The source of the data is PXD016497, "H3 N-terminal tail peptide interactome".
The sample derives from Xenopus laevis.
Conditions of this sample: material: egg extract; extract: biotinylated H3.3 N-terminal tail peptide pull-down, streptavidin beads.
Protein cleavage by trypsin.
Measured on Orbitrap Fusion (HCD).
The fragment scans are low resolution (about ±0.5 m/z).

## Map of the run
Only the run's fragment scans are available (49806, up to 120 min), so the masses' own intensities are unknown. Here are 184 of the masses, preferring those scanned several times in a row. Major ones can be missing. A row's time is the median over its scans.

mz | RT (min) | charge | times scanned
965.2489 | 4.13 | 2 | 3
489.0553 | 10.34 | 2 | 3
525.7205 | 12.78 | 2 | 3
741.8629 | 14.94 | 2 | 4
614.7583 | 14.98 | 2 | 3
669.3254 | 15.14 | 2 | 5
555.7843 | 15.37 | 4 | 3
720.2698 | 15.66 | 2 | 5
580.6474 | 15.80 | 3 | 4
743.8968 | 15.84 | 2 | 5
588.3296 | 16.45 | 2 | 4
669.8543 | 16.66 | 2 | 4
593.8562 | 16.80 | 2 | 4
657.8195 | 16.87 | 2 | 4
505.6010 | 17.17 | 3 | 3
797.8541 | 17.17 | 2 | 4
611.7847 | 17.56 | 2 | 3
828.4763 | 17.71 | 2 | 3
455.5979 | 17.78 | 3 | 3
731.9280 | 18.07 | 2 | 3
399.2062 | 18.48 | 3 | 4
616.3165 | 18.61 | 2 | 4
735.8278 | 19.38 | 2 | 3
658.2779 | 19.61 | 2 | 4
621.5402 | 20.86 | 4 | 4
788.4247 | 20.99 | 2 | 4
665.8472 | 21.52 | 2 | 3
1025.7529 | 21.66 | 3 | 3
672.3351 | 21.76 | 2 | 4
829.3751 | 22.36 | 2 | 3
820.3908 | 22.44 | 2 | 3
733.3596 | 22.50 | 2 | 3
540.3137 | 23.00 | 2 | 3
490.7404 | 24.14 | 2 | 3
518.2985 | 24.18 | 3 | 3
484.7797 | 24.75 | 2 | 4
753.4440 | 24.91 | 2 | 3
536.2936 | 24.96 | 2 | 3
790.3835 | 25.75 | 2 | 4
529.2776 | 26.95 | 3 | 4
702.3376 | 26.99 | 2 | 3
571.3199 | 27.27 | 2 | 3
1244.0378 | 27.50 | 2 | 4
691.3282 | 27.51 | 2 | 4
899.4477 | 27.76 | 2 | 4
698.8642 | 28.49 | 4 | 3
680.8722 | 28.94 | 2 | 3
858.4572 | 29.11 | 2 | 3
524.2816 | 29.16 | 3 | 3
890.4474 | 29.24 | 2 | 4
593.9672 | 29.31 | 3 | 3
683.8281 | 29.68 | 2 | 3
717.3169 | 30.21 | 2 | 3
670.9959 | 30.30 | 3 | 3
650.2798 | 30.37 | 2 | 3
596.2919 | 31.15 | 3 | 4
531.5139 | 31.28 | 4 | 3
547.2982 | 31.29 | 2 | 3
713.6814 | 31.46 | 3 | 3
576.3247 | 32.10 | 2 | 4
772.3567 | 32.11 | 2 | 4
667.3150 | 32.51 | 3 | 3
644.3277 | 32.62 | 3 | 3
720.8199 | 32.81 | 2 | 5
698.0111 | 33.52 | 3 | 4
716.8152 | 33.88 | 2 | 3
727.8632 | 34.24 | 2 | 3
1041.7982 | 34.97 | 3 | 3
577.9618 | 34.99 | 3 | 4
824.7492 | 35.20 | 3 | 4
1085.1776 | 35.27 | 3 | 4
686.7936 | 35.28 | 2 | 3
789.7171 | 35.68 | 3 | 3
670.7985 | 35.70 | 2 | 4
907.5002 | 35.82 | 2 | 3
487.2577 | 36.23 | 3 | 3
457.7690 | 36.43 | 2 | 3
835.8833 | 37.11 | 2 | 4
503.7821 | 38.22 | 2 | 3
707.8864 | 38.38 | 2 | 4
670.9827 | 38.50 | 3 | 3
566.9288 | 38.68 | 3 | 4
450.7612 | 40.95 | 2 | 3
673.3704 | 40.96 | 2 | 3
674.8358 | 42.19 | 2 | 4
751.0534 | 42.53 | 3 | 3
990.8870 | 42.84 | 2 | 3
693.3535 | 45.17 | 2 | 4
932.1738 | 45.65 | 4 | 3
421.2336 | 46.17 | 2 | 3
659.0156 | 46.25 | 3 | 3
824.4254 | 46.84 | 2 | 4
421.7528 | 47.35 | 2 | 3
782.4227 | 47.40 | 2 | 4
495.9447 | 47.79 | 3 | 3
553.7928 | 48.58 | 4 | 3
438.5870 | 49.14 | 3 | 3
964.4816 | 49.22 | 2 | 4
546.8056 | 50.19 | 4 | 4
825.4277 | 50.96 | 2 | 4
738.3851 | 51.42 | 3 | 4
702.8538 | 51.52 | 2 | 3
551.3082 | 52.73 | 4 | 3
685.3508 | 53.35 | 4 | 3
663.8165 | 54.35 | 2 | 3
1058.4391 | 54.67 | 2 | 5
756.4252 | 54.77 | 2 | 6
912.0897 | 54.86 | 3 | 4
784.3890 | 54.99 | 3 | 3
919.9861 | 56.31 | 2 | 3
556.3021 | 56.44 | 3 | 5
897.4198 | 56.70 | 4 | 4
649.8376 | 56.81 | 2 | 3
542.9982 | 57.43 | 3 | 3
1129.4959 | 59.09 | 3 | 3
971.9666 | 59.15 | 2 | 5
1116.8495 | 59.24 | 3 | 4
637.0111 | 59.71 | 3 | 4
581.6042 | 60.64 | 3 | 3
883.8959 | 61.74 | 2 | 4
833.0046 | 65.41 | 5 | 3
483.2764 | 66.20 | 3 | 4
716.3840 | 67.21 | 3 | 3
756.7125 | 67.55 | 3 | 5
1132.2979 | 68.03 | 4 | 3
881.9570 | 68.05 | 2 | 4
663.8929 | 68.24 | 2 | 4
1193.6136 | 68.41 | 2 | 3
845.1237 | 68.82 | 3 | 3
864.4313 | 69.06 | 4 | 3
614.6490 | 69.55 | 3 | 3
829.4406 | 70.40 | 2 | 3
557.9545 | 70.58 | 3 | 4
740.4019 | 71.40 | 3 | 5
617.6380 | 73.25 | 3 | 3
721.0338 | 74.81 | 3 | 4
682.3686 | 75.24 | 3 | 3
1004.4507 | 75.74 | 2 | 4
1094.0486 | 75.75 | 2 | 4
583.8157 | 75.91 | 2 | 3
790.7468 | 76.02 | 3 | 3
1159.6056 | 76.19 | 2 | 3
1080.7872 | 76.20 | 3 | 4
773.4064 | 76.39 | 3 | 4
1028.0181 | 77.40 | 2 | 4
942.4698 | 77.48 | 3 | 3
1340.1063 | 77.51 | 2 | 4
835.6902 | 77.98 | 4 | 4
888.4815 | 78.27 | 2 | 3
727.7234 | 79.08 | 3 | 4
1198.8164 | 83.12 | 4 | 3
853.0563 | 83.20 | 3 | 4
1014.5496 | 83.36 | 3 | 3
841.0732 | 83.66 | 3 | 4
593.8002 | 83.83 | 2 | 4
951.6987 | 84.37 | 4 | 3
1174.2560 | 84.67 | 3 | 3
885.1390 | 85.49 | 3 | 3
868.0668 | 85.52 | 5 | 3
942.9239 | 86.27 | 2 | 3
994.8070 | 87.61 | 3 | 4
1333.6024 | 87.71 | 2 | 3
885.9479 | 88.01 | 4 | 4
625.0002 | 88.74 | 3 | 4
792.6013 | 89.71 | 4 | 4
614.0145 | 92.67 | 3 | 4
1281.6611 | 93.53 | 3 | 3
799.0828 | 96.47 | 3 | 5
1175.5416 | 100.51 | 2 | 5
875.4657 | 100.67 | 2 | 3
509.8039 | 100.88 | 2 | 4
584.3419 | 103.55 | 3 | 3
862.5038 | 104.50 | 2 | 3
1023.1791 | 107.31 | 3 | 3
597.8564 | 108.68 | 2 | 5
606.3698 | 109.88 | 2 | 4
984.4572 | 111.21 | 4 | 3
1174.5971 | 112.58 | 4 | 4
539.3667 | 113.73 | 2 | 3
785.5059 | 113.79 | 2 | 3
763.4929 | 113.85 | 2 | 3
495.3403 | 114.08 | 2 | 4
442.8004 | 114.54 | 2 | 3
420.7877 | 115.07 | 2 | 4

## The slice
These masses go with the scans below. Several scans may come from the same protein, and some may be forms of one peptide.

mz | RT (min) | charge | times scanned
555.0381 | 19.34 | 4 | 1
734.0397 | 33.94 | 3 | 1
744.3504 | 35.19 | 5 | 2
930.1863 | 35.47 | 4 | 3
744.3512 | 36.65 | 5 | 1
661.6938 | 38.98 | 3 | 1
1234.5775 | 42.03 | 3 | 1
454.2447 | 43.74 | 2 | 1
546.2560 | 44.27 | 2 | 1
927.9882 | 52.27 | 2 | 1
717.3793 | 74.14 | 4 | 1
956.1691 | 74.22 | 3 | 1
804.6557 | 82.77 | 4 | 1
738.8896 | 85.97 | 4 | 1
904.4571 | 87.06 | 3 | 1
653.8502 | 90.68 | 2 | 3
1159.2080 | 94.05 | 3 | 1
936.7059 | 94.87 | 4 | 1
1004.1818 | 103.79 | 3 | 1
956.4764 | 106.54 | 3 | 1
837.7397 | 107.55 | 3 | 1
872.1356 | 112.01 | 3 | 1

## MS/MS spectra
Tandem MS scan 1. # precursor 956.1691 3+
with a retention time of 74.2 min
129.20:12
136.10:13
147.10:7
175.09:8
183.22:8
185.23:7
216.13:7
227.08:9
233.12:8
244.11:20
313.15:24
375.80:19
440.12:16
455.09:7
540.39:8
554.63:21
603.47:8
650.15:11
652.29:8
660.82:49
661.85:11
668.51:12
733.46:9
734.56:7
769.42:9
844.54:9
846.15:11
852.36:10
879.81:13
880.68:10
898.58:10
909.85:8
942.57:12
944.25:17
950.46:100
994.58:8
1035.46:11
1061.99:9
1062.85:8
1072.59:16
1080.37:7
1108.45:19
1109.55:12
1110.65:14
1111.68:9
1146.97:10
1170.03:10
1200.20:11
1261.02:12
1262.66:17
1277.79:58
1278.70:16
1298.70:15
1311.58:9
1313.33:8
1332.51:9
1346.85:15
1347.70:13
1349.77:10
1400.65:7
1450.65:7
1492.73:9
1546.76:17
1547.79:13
Possible sequences:
#1 VGRPSNIGQAQPIIDQLAEEARSFNR, probability 90%
Peaks accounted for: {"129.20": "a2+", "175.09": "y1+", "313.15": "b3+", "375.80": "y6++", "455.09": "b9++", "540.39": "y9++", "554.63": "y14+++ or b11++", "603.47": "b12++", "660.82": "y11++", "852.36": "y23+++", "879.81": "y15++", "944.25": "y16++", "950.46": "parent-H2O+++", "994.58": "b19++", "1108.45": "b11+", "1109.55": "b11+ isotope", "1277.79": "y23++", "1346.85": "b25++ or y24-H2O++", "1546.76": "b15+", "1547.79": "b15+ isotope"}

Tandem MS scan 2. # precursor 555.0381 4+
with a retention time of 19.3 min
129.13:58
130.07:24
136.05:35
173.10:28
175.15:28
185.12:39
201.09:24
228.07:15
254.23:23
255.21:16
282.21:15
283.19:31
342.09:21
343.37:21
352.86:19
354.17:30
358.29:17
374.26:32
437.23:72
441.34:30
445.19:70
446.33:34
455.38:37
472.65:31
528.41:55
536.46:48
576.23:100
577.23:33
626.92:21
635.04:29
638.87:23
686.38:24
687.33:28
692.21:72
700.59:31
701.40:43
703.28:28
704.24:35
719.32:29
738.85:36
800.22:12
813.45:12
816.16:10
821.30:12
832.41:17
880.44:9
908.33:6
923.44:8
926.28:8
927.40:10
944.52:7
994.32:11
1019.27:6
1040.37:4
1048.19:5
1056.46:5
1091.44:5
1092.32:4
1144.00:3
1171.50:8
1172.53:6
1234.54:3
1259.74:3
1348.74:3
Possible sequences:
#1 QTIAHQHQQLTNLQMAAQR, probability 99%
Peaks accounted for: {"175.15": "y1+", "343.37": "b3+", "352.86": "y6++", "358.29": "b9+++", "374.26": "y3+", "445.19": "y4+", "472.65": "b8++", "536.46": "b9++", "576.23": "y5+", "577.23": "y5+ isotope", "635.04": "b11-H2O++", "686.38": "y6-H2O+", "687.33": "y6-NH3+", "704.24": "y6+", "800.22": "y7-NH3+", "816.16": "b7+", "821.30": "b14++", "926.28": "b8-H2O+", "927.40": "b8-NH3+", "944.52": "b8+", "994.32": "y17++"}

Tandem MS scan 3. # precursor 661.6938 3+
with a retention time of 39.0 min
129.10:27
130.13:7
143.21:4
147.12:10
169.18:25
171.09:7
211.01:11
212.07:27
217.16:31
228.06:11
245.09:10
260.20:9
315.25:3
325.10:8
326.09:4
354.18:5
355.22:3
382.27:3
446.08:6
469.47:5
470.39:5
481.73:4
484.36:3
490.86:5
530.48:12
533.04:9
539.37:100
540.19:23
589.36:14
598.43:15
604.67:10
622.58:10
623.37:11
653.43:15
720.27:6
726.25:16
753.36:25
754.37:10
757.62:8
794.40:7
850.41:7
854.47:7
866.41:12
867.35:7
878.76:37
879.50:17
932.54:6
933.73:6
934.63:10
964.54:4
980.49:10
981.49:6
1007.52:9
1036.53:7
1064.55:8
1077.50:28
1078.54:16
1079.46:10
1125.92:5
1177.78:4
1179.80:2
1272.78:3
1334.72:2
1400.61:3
Possible sequences:
#1 VQGGGALEDSHLVAGVAFKK, probability 99%
Peaks accounted for: {"129.10": "y1-H2O+", "147.12": "y1+", "211.01": "b2-NH3+", "228.06": "b2+", "325.10": "b4-NH3+ or y6++", "382.27": "b5-NH3+", "470.39": "b6+", "720.27": "y7+", "757.62": "y14++", "878.76": "y18++", "932.54": "y9+", "1334.72": "b14+", "1400.61": "y13+"}

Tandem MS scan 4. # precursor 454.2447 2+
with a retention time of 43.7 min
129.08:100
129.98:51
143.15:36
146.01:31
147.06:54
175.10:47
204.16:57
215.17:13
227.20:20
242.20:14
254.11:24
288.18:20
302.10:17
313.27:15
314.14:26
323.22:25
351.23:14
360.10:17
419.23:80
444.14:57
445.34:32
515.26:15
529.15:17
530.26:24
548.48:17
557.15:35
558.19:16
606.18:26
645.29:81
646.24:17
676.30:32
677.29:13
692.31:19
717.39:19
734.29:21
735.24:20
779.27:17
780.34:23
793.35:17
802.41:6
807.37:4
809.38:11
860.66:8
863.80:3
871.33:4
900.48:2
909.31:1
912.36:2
Possible sequences:
#1 (ac)-MNRIFGK, probability 98%
Peaks accounted for: {"129.08": "y1-H2O+", "146.01": "a1+", "147.06": "y1+", "204.16": "y2+", "288.18": "b2+", "351.23": "y3+", "444.14": "b3+", "557.15": "b4+", "558.19": "b4+ isotope", "717.39": "y6-NH3+", "734.29": "y6+"}

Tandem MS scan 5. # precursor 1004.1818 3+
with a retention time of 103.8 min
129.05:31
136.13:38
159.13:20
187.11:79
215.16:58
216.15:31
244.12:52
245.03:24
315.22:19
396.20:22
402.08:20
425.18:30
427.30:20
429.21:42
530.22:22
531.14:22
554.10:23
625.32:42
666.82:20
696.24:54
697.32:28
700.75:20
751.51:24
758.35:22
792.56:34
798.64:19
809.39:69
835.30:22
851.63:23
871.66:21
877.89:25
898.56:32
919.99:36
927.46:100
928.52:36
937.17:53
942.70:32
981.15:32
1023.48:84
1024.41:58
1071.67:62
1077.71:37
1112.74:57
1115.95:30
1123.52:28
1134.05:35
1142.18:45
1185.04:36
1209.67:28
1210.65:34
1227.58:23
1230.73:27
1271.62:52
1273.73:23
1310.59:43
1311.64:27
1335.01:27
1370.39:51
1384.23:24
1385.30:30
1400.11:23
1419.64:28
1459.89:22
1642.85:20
Possible sequences:
#1 TLVDIAKSQDAEVGDGTTSVTLLAAEFMK, probability 99%
Peaks accounted for: {"129.05": "y1-H2O+", "187.11": "a2+", "215.16": "b2+", "425.18": "y3+", "429.21": "b4+", "554.10": "y4+", "625.32": "y5+", "696.24": "y6+", "697.32": "y6+ isotope", "792.56": "y15++", "809.39": "y7+", "1023.48": "y9+", "1024.41": "y9+ isotope", "1071.67": "b10+", "1209.67": "y11+", "1271.62": "b12+", "1310.59": "y12+", "1311.64": "y12+ isotope"}

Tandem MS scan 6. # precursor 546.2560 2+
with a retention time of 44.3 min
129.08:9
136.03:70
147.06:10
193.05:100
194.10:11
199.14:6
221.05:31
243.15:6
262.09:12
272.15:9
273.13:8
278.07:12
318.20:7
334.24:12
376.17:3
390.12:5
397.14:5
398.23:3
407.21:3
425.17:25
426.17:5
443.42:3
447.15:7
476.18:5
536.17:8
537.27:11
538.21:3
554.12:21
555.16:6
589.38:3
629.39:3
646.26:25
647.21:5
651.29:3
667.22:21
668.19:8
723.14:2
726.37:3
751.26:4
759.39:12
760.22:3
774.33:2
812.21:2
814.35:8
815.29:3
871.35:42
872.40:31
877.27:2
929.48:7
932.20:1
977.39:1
Possible sequences:
#1 GYGFIEYDK, probability 99%
Peaks accounted for: {"129.08": "y1-H2O+", "136.03": "Y immonium", "147.06": "y1+", "193.05": "a2+", "221.05": "b2+", "262.09": "y2+", "278.07": "b3+", "334.24": "y5++", "397.14": "a4+", "425.17": "y3+ or b4+", "536.17": "y4-H2O+", "537.27": "parent-H2O++", "554.12": "y4+", "555.16": "y4+ isotope", "667.22": "b6+ or y5+", "814.35": "y6+", "815.29": "y6+ isotope", "871.35": "y7+"}

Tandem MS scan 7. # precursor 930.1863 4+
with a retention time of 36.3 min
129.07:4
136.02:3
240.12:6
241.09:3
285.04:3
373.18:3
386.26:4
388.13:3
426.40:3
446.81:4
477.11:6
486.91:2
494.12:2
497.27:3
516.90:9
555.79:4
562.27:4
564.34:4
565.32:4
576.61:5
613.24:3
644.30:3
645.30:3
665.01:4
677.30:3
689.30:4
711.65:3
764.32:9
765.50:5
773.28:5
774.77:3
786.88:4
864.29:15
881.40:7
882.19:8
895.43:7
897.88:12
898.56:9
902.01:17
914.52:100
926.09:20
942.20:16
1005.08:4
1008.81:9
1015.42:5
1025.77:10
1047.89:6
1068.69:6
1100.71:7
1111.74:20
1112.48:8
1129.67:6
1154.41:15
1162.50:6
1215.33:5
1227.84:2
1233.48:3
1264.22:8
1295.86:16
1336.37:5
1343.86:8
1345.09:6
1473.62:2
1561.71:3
Possible sequences:
#1 KEKEEEELLPESERPEM(ox)LSEQEHMSISGSSAR, probability 98%
Peaks accounted for: {"240.12": "b2-H2O+", "386.26": "b3+", "477.11": "y5+", "497.27": "b4-H2O+", "516.90": "y10++", "564.34": "y6+", "613.24": "b10++", "644.30": "b5+", "645.30": "y12++", "677.30": "y7+", "764.32": "y8+", "765.50": "y8+ isotope", "773.28": "b6+", "864.29": "y23+++ or b14++", "895.43": "y9+", "902.01": "y24+++", "1008.81": "b25-NH3+++ or b25-H2O+++", "1025.77": "y27+++", "1111.74": "y29+++", "1154.41": "y30+++", "1295.86": "y23++"}

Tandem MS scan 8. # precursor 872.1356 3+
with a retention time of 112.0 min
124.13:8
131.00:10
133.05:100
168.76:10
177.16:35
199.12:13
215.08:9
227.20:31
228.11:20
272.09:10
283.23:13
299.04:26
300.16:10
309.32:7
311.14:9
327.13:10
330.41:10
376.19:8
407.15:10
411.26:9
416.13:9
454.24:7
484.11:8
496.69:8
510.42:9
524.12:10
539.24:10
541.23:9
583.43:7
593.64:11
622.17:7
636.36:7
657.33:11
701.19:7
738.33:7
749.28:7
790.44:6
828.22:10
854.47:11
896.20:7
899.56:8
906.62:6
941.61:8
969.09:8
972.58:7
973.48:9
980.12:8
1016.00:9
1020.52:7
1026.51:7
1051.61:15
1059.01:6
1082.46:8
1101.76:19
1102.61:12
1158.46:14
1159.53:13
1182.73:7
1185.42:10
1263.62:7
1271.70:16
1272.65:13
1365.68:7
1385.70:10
Possible sequences:
#1 INALTAASEAACLILSVDETIKNPR via the M+1 peak, probability 80%
#2 INALTAASEAACLILSVDETIKN(deam)PR, probability 10%
Peaks accounted for, assuming the first: {"272.09": "y2+", "299.04": "b3+", "636.36": "y11++", "701.19": "y20+++", "749.28": "y13++", "854.47": "b9-NH3+", "972.58": "y8+", "980.12": "y18++", "1016.00": "y19++", "1101.76": "y21++", "1158.46": "y10+", "1159.53": "y10+ isotope", "1271.70": "y11+", "1272.65": "y11+ isotope"}

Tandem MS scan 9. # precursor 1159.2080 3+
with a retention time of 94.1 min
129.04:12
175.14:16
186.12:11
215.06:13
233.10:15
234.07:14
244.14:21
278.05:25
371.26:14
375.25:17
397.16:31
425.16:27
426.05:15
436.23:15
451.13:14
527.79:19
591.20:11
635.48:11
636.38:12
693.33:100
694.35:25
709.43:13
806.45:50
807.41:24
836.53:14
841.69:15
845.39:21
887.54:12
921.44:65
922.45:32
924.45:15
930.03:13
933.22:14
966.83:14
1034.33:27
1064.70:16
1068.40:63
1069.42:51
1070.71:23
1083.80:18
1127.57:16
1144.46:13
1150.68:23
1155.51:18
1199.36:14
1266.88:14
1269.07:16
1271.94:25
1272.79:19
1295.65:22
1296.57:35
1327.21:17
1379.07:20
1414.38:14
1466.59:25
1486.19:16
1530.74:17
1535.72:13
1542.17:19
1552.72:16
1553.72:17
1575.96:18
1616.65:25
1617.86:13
Possible sequences:
#1 GYGFIEYDKAQSSQDAVSSM(ox)NLFDLGGQYLR, probability 99%
Peaks accounted for: {"175.14": "y1+", "278.05": "b3+", "397.16": "a4+", "425.16": "b4+", "451.13": "y3+", "636.38": "y5+", "693.33": "y6+", "694.35": "y6+ isotope", "806.45": "y7+", "807.41": "y7+ isotope", "836.53": "b15-H2O++", "845.39": "b15++", "921.44": "y8+", "922.45": "y8+ isotope", "1068.40": "y9+", "1069.42": "y9+ isotope", "1144.46": "b10+", "1269.07": "b23-H2O++", "1295.65": "y11+", "1616.65": "y14+"}

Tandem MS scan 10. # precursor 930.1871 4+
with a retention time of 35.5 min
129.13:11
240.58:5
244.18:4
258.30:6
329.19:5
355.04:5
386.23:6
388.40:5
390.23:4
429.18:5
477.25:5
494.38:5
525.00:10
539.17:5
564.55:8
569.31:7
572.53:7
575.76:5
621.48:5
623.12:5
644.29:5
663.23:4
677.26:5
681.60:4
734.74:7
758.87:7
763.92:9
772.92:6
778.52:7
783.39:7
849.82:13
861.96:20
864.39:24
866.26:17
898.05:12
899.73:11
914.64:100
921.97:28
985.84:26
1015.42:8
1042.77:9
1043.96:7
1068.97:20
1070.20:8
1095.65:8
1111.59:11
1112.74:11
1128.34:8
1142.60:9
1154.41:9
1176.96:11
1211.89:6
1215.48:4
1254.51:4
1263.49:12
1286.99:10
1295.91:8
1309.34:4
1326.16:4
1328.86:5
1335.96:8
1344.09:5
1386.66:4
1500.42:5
The same precursor as scan 7. A modification may sit on another residue here, which would move the fragments between the two sites. Shared peaks include that scan's b3+, b5+, y5+, y7+, y8+, y29+++ and y30+++.
Possible sequences:
#1 KEKEEEELLPESERPEMLSEQEHM(ox)SISGSSAR, probability 80%
#2 KEKEEEELLPESERPEM(ox)LSEQEHMSISGSSAR, probability 5%
Peaks accounted for, assuming the first: {"386.23": "b3+", "477.25": "y5+", "525.00": "y10++", "564.55": "b9++", "644.29": "b5+", "677.26": "y7+", "763.92": "y8+", "864.39": "b14++ or y23+++", "1015.42": "b8+", "1042.77": "b17++", "1111.59": "y29+++", "1128.34": "b9+", "1142.60": "b19++", "1154.41": "y30+++", "1286.99": "y23-NH3++ or y23-H2O++"}

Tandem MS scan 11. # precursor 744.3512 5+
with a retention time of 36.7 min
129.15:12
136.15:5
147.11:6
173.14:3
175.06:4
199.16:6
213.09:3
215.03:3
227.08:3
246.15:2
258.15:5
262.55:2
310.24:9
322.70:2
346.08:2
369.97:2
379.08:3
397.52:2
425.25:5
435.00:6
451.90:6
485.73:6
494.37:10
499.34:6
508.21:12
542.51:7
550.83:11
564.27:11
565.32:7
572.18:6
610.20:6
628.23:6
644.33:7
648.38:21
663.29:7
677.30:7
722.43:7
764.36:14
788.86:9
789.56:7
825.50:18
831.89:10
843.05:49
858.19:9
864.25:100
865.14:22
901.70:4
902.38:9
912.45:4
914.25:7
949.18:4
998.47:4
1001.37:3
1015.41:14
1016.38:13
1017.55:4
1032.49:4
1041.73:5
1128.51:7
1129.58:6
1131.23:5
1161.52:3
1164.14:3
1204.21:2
Same neutral mass as scan 7, at another charge and at about the same time. The peaks in common include that scan's b5+, y6+, y7+ and y8+.
Possible sequences:
#1 KEKEEEELLPESERPEM(ox)LSEQEHMSISGSSAR, probability 95%
Peaks accounted for: {"175.06": "y1+", "246.15": "y2+", "258.15": "b2+", "322.70": "b5++", "508.21": "b8++", "564.27": "y6+", "644.33": "b5+", "677.30": "y7+", "764.36": "y8+", "788.86": "y21+++", "831.89": "y22+++", "858.19": "y23-H2O+++", "864.25": "y23+++ or b14++", "902.38": "b7+", "912.45": "b15++", "998.47": "b8-NH3+", "1015.41": "b8+", "1032.49": "y10+", "1128.51": "b9+", "1129.58": "b9+ isotope", "1161.52": "y11+"}

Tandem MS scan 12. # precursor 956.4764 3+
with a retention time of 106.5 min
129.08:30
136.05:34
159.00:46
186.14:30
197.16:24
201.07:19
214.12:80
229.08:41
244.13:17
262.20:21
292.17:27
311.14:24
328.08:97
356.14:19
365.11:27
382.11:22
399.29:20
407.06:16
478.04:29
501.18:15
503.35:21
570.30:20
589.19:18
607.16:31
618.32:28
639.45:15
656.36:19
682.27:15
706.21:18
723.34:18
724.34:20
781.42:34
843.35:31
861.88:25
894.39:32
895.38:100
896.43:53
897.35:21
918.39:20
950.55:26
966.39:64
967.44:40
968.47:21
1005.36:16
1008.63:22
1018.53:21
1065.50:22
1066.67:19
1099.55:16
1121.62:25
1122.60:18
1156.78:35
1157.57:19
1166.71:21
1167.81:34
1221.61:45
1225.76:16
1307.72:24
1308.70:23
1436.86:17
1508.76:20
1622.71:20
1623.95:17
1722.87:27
Possible sequences:
#1 VNNVEDYQAIVDAEWNILYDKLDK, probability 99%
Peaks accounted for: {"129.08": "y1-H2O+", "136.05": "Y immonium", "159.00": "W immonium", "186.14": "a2+", "197.16": "b2-NH3+", "214.12": "b2+", "244.13": "y2-H2O+", "262.20": "y2+", "311.14": "b3-NH3+", "328.08": "b3+", "503.35": "y4+", "618.32": "y5+", "781.42": "y6+", "861.88": "y14++", "894.39": "y7+", "918.39": "y15++", "950.55": "parent-H2O+++", "1008.63": "y17-H2O++", "1099.55": "y18++", "1121.62": "y9+", "1122.60": "y9+ isotope", "1156.78": "y19++", "1307.72": "y10+", "1308.70": "y10+ isotope", "1436.86": "y11+", "1622.71": "y13+"}

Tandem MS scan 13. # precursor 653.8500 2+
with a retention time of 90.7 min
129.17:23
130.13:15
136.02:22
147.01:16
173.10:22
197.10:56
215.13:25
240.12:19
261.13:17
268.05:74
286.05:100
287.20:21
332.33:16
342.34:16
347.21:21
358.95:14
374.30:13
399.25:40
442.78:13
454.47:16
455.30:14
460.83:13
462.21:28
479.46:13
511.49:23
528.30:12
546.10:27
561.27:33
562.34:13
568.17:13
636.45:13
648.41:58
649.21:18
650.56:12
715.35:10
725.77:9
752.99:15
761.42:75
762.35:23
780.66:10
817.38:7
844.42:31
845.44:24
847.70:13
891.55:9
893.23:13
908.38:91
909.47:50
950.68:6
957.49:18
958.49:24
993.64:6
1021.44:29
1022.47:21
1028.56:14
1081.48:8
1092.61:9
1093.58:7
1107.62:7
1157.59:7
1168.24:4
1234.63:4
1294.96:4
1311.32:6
Possible sequences:
#1 (ac)-ATAIM(ox)LSVDSIK, probability 99%
Peaks accounted for: {"129.17": "y1-H2O+", "147.01": "y1+", "197.10": "b2-H2O+", "215.13": "b2+", "268.05": "b3-H2O+", "286.05": "b3+", "347.21": "y3+", "399.25": "b4+", "462.21": "y4+", "511.49": "y9++", "528.30": "b5-H2O+", "546.10": "b5+", "561.27": "y5+", "562.34": "y5+ isotope", "648.41": "y6+", "649.21": "y6+ isotope", "761.42": "y7+", "762.35": "y7+ isotope", "817.38": "a8+", "908.38": "y8+", "909.47": "y8+ isotope", "1021.44": "y9+", "1022.47": "y9+ isotope", "1092.61": "y10+", "1093.58": "y10+ isotope"}

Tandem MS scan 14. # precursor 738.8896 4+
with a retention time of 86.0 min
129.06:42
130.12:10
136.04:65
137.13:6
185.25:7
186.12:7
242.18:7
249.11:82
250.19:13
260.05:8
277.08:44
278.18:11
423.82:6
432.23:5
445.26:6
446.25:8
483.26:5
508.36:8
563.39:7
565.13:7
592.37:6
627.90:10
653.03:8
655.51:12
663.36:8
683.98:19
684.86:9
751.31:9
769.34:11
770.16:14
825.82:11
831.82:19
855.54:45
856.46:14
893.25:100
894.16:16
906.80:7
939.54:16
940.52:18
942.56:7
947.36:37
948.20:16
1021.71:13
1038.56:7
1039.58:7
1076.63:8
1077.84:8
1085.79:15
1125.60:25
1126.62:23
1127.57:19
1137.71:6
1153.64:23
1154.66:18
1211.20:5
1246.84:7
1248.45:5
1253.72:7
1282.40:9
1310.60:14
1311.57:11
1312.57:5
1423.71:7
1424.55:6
Possible sequences:
#1 IYIASVHQDLSDEDIKSVFEAFGKIK, probability 99%
Peaks accounted for: {"129.06": "y1-H2O+", "136.04": "Y immonium", "242.18": "y2-H2O+", "249.11": "a2+", "260.05": "y2+", "277.08": "b2+", "445.26": "y4+", "563.39": "y10++", "592.37": "y5+", "663.36": "y6+", "683.98": "y12++", "893.25": "y24+++", "906.80": "y16++", "939.54": "y8+", "947.36": "y25+++", "1038.56": "y9+", "1125.60": "y10+", "1153.64": "y20++", "1246.84": "y22++", "1253.72": "y11+", "1282.40": "y23++"}

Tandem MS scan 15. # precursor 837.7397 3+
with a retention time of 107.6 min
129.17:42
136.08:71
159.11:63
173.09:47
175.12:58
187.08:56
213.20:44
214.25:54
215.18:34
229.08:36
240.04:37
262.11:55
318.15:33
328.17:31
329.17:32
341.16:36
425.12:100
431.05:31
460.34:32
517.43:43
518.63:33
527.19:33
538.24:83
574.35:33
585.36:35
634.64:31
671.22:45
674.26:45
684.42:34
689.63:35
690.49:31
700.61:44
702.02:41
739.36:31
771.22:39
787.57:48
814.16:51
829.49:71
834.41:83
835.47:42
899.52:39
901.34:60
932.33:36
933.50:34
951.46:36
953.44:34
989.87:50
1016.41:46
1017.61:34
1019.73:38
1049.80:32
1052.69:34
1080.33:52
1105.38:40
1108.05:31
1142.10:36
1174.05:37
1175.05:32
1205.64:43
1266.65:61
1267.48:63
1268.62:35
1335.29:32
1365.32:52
Compared with scan 12, the neutral mass is about 356.21 Da lighter. Shared peaks include that scan's b3+ and y2+. Shifted by that mass: that scan's y6+ to 425.12 (y3+ here), y7+ to 538.24 (y4+ here), y10+ to 951.46 (y7+ here), y11+ to 1080.33 (y8+ here), y13+ to 1266.65 (y10+ here).
Possible sequences:
#1 VNNVEDYQAIVDAEWNILYDK, probability 99%
Peaks accounted for: {"136.08": "Y immonium", "159.11": "W immonium", "262.11": "y2+", "328.17": "b3+", "425.12": "y3+", "538.24": "y4+", "671.22": "b6+", "834.41": "b7+", "835.47": "b7+ isotope", "951.46": "y7+", "1080.33": "y8+", "1266.65": "y10+"}

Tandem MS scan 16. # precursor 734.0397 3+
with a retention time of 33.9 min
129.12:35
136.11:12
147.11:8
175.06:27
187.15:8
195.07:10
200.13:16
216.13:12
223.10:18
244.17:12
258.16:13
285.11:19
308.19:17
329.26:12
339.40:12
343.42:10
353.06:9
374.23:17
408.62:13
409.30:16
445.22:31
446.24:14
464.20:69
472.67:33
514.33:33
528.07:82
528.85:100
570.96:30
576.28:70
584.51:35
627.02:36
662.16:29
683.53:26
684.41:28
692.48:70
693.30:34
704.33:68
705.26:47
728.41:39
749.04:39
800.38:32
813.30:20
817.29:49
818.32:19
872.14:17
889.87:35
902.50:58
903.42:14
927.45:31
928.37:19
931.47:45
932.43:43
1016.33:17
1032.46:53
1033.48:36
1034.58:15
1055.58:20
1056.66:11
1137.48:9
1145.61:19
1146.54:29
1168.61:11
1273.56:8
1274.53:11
Relative to scan 2, this peptide measures about 17.03 Da lighter. Recurring here: scan 2's y1+, y3+, y4+, y5+ and y6+. Moved by the same mass, divided by the ion's charge: scan 2's b8+ to 927.45, b8++ to 464.20, b9++ to 528.07.
Possible sequences:
#1 (pyro)-QTIAHQHQQLTNLQMAAQR, probability 99%
Peaks accounted for: {"175.06": "y1+", "195.07": "b2-H2O+", "223.10": "y4++", "285.11": "y2-H2O+", "308.19": "b3-H2O+", "374.23": "y3+", "409.30": "y7++", "445.22": "y4+", "464.20": "b8++", "528.07": "b9++", "576.28": "y5+", "662.16": "b6+", "683.53": "b12-H2O++", "692.48": "b12++", "704.33": "y6+", "728.41": "parent-H2O+++", "749.04": "b13++", "813.30": "b14++", "817.29": "y7+", "818.32": "y7+ isotope", "902.50": "y15++", "927.45": "b8+", "928.37": "b8+ isotope", "931.47": "y8+", "1032.46": "y9+", "1033.48": "y9+ isotope", "1055.58": "b9+", "1056.66": "b9+ isotope", "1145.61": "y10+", "1168.61": "b10+", "1273.56": "y11+"}

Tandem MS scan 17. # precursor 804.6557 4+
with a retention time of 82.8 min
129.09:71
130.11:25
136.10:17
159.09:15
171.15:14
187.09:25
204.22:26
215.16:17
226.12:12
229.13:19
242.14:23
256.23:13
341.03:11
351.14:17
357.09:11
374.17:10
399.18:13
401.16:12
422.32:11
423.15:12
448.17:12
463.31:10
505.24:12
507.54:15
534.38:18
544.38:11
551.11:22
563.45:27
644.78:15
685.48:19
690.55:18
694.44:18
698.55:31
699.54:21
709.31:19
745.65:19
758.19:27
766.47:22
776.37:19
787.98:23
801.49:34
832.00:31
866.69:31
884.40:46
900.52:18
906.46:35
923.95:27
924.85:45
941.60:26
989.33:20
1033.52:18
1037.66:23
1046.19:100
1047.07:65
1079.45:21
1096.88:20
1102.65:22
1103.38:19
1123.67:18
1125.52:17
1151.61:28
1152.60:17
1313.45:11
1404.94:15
Possible sequences:
#1 SFNRIYIASVHQDLSDEDIKSVFEAFGK, probability 99%
Peaks accounted for: {"129.09": "y1-H2O+", "136.10": "Y immonium", "187.09": "y2-NH3+", "204.22": "y2+", "351.14": "y3+", "399.18": "y7++", "422.32": "y4+", "505.24": "b4+", "551.11": "y5+", "563.45": "y10++", "644.78": "b11++", "685.48": "y12++", "698.55": "y6+", "766.47": "b13++", "866.69": "b15++", "884.40": "y8+", "900.52": "y16++", "923.95": "b16++", "1046.19": "b18++", "1102.65": "b19++", "1125.52": "y10+", "1151.61": "b10+", "1152.60": "b10+ isotope"}

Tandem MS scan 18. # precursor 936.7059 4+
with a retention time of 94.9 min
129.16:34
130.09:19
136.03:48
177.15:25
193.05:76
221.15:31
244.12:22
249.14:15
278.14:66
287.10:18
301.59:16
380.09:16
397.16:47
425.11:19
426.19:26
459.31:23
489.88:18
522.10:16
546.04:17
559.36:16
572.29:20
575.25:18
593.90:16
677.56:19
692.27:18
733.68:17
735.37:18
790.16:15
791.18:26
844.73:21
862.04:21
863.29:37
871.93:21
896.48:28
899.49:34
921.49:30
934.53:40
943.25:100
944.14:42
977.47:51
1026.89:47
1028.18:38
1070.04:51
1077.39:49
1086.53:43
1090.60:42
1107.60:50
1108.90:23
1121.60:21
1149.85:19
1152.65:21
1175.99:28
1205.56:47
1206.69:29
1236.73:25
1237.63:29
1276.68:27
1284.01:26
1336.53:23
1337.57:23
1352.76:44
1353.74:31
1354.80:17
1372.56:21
Possible sequences:
#1 GYGFIEYDKAQSSQDAVSSMNLFDLGGQYLRVGK, probability 99%
Peaks accounted for: {"129.16": "y1-H2O+", "136.03": "Y immonium", "193.05": "a2+", "221.15": "b2+", "278.14": "b3+", "425.11": "b4+", "459.31": "y4+", "546.04": "y10++", "572.29": "y5+", "733.68": "y13++", "735.37": "y6+", "863.29": "y7+", "899.49": "y16++", "921.49": "b17-H2O++", "943.25": "y17++", "977.47": "y9+", "1026.89": "y28+++", "1028.18": "y19++", "1090.60": "y10+", "1107.60": "y30+++", "1149.85": "y21++", "1205.56": "y11+", "1206.69": "y11+ isotope", "1236.73": "y23++", "1336.53": "y25++", "1352.76": "y12+", "1353.74": "y12+ isotope"}

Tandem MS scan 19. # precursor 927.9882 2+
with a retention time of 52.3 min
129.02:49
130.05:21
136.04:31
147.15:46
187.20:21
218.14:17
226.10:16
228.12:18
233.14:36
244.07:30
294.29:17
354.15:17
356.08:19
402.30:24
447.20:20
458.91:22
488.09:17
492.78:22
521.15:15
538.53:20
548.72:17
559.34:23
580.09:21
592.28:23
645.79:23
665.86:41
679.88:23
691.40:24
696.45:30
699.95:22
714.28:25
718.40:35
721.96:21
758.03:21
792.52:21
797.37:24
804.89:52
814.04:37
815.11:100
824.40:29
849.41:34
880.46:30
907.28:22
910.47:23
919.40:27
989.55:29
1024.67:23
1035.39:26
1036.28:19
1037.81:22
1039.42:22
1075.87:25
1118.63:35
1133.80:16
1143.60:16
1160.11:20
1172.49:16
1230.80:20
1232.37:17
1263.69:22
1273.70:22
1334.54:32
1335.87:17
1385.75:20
Compared with scan 3, this peptide measures about 128.10 Da lighter. Recurring here: that scan's b2+, b14+ and y1+. Moved by the same mass: scan 3's y7+ to 592.28 (y6+ here).
Possible sequences:
#1 VQGGGALEDSHLVAGVAFK, probability 99%
Peaks accounted for: {"129.02": "y1-H2O+", "147.15": "y1+", "228.12": "b2+", "294.29": "y2+", "447.20": "y4-NH3+", "521.15": "y5+", "592.28": "y6+", "691.40": "y7+", "1143.60": "y11+", "1263.69": "b13+", "1334.54": "b14+", "1385.75": "y13+"}

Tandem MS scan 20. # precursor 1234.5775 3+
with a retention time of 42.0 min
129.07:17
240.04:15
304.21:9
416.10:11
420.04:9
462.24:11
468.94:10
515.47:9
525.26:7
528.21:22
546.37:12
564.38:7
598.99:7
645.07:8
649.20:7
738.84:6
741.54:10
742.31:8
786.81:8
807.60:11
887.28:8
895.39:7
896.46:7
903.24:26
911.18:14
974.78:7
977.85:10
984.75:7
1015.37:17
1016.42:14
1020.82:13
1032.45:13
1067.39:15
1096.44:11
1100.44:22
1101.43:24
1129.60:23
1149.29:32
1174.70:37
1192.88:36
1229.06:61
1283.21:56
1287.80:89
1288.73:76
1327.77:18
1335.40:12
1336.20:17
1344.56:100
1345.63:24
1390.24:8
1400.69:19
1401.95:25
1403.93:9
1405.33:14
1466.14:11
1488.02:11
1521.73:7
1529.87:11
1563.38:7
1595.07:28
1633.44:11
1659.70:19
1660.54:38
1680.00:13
Relative to scan 7, the neutral mass is about 16.01 Da lighter. Shared peaks include scan 7's y6+ and y9+. Shifted by that mass, divided by the ion's charge: scan 7's y23++ to 1287.80, y24+++ to 896.46, y30+++ to 1149.29.
Possible sequences:
#1 KEKEEEELLPESERPEMLSEQEHMSISGSSAR, probability 90%
Peaks accounted for: {"240.04": "b2-H2O+", "420.04": "y4+", "515.47": "b4+", "546.37": "y6-H2O+", "564.38": "y6+", "895.39": "y9+", "896.46": "y24+++", "1015.37": "b8+ or y10-NH3+", "1032.45": "y10+", "1149.29": "y30+++", "1174.70": "y21++", "1287.80": "y23++", "1335.40": "y24-H2O++ or b22++", "1344.56": "y24++", "1400.69": "y25++ or y13-H2O+", "1529.87": "y27++"}

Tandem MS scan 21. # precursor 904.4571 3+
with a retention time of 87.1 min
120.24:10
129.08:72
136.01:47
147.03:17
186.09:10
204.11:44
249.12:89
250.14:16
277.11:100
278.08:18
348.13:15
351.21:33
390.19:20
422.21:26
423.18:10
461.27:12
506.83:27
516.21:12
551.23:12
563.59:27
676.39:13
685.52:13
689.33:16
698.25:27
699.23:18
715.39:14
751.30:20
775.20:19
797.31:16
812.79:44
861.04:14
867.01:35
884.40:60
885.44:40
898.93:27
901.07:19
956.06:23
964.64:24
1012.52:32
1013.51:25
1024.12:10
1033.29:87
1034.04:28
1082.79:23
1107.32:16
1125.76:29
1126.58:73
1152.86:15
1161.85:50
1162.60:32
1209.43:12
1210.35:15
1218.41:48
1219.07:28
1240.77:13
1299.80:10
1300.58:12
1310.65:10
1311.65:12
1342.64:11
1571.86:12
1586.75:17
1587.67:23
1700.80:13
Against scan 14, the neutral mass is about 241.18 Da lighter. Shared peaks include scan 14's b2+. Shifted by that mass: scan 14's y4+ to 204.11 (y2+ here), y5+ to 351.21 (y3+ here), y6+ to 422.21 (y4+ here), y8+ to 698.25 (y6+ here), y9+ to 797.31 (y7+ here).
Possible sequences:
#1 IYIASVHQDLSDEDIKSVFEAFGK, probability 99%
Peaks accounted for: {"129.08": "y1-H2O+", "136.01": "Y immonium", "147.03": "y1+", "186.09": "y2-H2O+", "204.11": "y2+", "249.12": "a2+", "277.11": "b2+", "351.21": "y3+", "390.19": "b3+", "422.21": "y4+", "423.18": "y4+ isotope", "461.27": "b4+", "506.83": "y9++", "551.23": "y5+", "563.59": "y10++", "676.39": "y12-H2O++", "685.52": "y12++", "689.33": "y18+++", "698.25": "y6+", "751.30": "y20+++", "797.31": "y7+", "812.79": "y22+++", "867.01": "y23+++", "884.40": "y8+", "885.44": "y8+ isotope", "964.64": "y17++", "1012.52": "y9+", "1013.51": "y9+ isotope", "1024.12": "y18-H2O++", "1033.29": "y18++", "1082.79": "y19++", "1125.76": "y10+ or y20++", "1161.85": "y21++", "1218.41": "y22++", "1240.77": "y11+", "1299.80": "y23++", "1342.64": "b12+", "1571.86": "y14+", "1586.75": "b14+"}

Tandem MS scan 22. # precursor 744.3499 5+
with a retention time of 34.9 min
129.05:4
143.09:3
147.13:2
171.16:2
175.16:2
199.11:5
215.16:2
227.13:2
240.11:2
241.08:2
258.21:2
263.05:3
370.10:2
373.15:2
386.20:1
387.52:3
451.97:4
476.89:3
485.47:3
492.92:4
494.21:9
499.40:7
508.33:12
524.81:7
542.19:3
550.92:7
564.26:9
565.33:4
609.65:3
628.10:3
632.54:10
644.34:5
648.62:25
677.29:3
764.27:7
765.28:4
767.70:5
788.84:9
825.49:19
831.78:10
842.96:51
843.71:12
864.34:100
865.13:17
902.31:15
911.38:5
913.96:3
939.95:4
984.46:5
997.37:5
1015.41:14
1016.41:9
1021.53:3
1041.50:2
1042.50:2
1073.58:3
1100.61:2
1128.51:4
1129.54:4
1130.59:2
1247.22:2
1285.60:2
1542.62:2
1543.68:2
The same neutral mass as scan 7, in a different charge state. A modification may sit on another residue here, which would move the fragments between the two sites. Shared peaks include that scan's b3+, b5+, y6+, y7+ and y8+.
Possible sequences:
#1 KEKEEEELLPESERPEMLSEQEHM(ox)SISGSSAR, probability 98%
Peaks accounted for: {"175.16": "y1+", "240.11": "b2-H2O+", "241.08": "b2-NH3+", "386.20": "b3+", "508.33": "b8++", "524.81": "y10++", "564.26": "y6+", "565.33": "y6+ isotope", "632.54": "y17+++", "644.34": "b5+", "677.29": "y7+", "764.27": "y8+", "765.28": "y8+ isotope", "788.84": "y21+++", "831.78": "y22+++", "864.34": "y23+++ or b14++", "902.31": "b7+", "911.38": "y9+", "997.37": "b8-H2O+", "1015.41": "b8+", "1016.41": "b8+ isotope", "1042.50": "b17++", "1128.51": "b9+"}

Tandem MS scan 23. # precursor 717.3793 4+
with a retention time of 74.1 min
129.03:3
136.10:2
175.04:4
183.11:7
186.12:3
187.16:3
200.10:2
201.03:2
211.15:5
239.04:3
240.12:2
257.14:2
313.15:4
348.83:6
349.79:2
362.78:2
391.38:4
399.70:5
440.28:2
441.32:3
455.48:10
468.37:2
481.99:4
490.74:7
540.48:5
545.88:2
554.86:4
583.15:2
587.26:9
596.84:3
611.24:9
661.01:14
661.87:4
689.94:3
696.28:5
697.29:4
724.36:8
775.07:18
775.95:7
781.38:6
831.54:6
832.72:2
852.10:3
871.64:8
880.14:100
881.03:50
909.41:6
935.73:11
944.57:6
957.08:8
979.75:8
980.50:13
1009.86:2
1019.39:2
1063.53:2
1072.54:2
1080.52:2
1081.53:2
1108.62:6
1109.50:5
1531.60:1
The same neutral mass as scan 1, in a different charge state and at about the same time. Shared peaks include scan 1's b3+, b9++, b11+, y1+, y11++ and y15++.
Possible sequences:
#1 VGRPSNIGQAQPIIDQLAEEARSFNR, probability 99%
Peaks accounted for: {"129.03": "a2+", "175.04": "y1+", "313.15": "b3+", "362.78": "b7++", "391.38": "b8++", "440.28": "y7++", "455.48": "b9++", "490.74": "b10++", "587.26": "y15+++", "596.84": "y10++", "611.24": "b6+", "661.01": "y11++", "724.36": "b7+", "775.07": "y13++", "781.38": "b8+", "831.54": "y14++", "871.64": "y15-NH3++", "880.14": "y15++", "909.41": "b9+", "979.75": "y17++", "980.50": "b10+", "1108.62": "b11+", "1109.50": "b11+ isotope"}

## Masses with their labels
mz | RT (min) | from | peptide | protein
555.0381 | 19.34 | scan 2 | QTIAHQHQQLTNLQMAAQR | a variant or close relative of puf60.L
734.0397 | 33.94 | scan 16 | (pyro)-QTIAHQHQQLTNLQMAAQR | a variant or close relative of puf60.L
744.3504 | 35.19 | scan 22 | KEKEEEELLPESERPEMLSEQEHM(ox)SISGSSAR | puf60.L
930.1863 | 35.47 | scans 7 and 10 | KEKEEEELLPESERPEM(ox)LSEQEHMSISGSSAR | puf60.L
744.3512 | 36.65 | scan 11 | KEKEEEELLPESERPEM(ox)LSEQEHMSISGSSAR | puf60.L
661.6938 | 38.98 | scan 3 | VQGGGALEDSHLVAGVAFKK | T-complex protein 1 subunit eta (Q7ZYP8)
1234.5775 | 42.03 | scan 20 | KEKEEEELLPESERPEMLSEQEHMSISGSSAR | puf60.L
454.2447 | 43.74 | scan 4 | (ac)-MNRIFGK | chmp5
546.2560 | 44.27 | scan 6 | GYGFIEYDK | puf60.L
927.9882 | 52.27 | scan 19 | VQGGGALEDSHLVAGVAFK | T-complex protein 1 subunit eta (Q7ZYP8)
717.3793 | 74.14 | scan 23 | VGRPSNIGQAQPIIDQLAEEARSFNR | puf60.L
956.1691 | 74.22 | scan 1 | VGRPSNIGQAQPIIDQLAEEARSFNR | puf60.L
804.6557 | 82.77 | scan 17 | SFNRIYIASVHQDLSDEDIKSVFEAFGK | puf60.L
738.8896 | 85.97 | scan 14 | IYIASVHQDLSDEDIKSVFEAFGKIK | puf60.L
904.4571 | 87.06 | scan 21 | IYIASVHQDLSDEDIKSVFEAFGK | puf60.L
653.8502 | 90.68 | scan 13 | (ac)-ATAIM(ox)LSVDSIK | puf60.L
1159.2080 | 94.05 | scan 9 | GYGFIEYDKAQSSQDAVSSM(ox)NLFDLGGQYLR | puf60.L
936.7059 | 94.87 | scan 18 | GYGFIEYDKAQSSQDAVSSMNLFDLGGQYLRVGK | puf60.L
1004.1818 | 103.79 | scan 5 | TLVDIAKSQDAEVGDGTTSVTLLAAEFMK | T-complex protein 1 subunit eta (Q7ZYP8)
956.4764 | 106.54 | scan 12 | VNNVEDYQAIVDAEWNILYDKLDK | T-complex protein 1 subunit eta (Q7ZYP8)
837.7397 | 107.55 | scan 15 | VNNVEDYQAIVDAEWNILYDK | T-complex protein 1 subunit eta (Q7ZYP8)
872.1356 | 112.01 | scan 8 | INALTAASEAACLILSVDETIKNPR via the M+1 peak (uncertain) | T-complex protein 1 subunit eta (Q7ZYP8)

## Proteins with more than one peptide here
- Scans 1, 2, 6, 7, 9, 10, 11, 13, 14, 16, 17, 18, 20, 21, 22 and 23: 10 peptides of Poly(U)-binding-splicing factor PUF60 isoform X1 (puf60.L, A0A8J0VKP7) or of its close relatives.
- Scans 3, 5, 8, 12, 15 and 19: 6 peptides of T-complex protein 1 subunit eta (LOC495278, Q7ZYP8). These scans cover residues 96-124, 218-237, 276-299 and 519-543 of its 561 residues.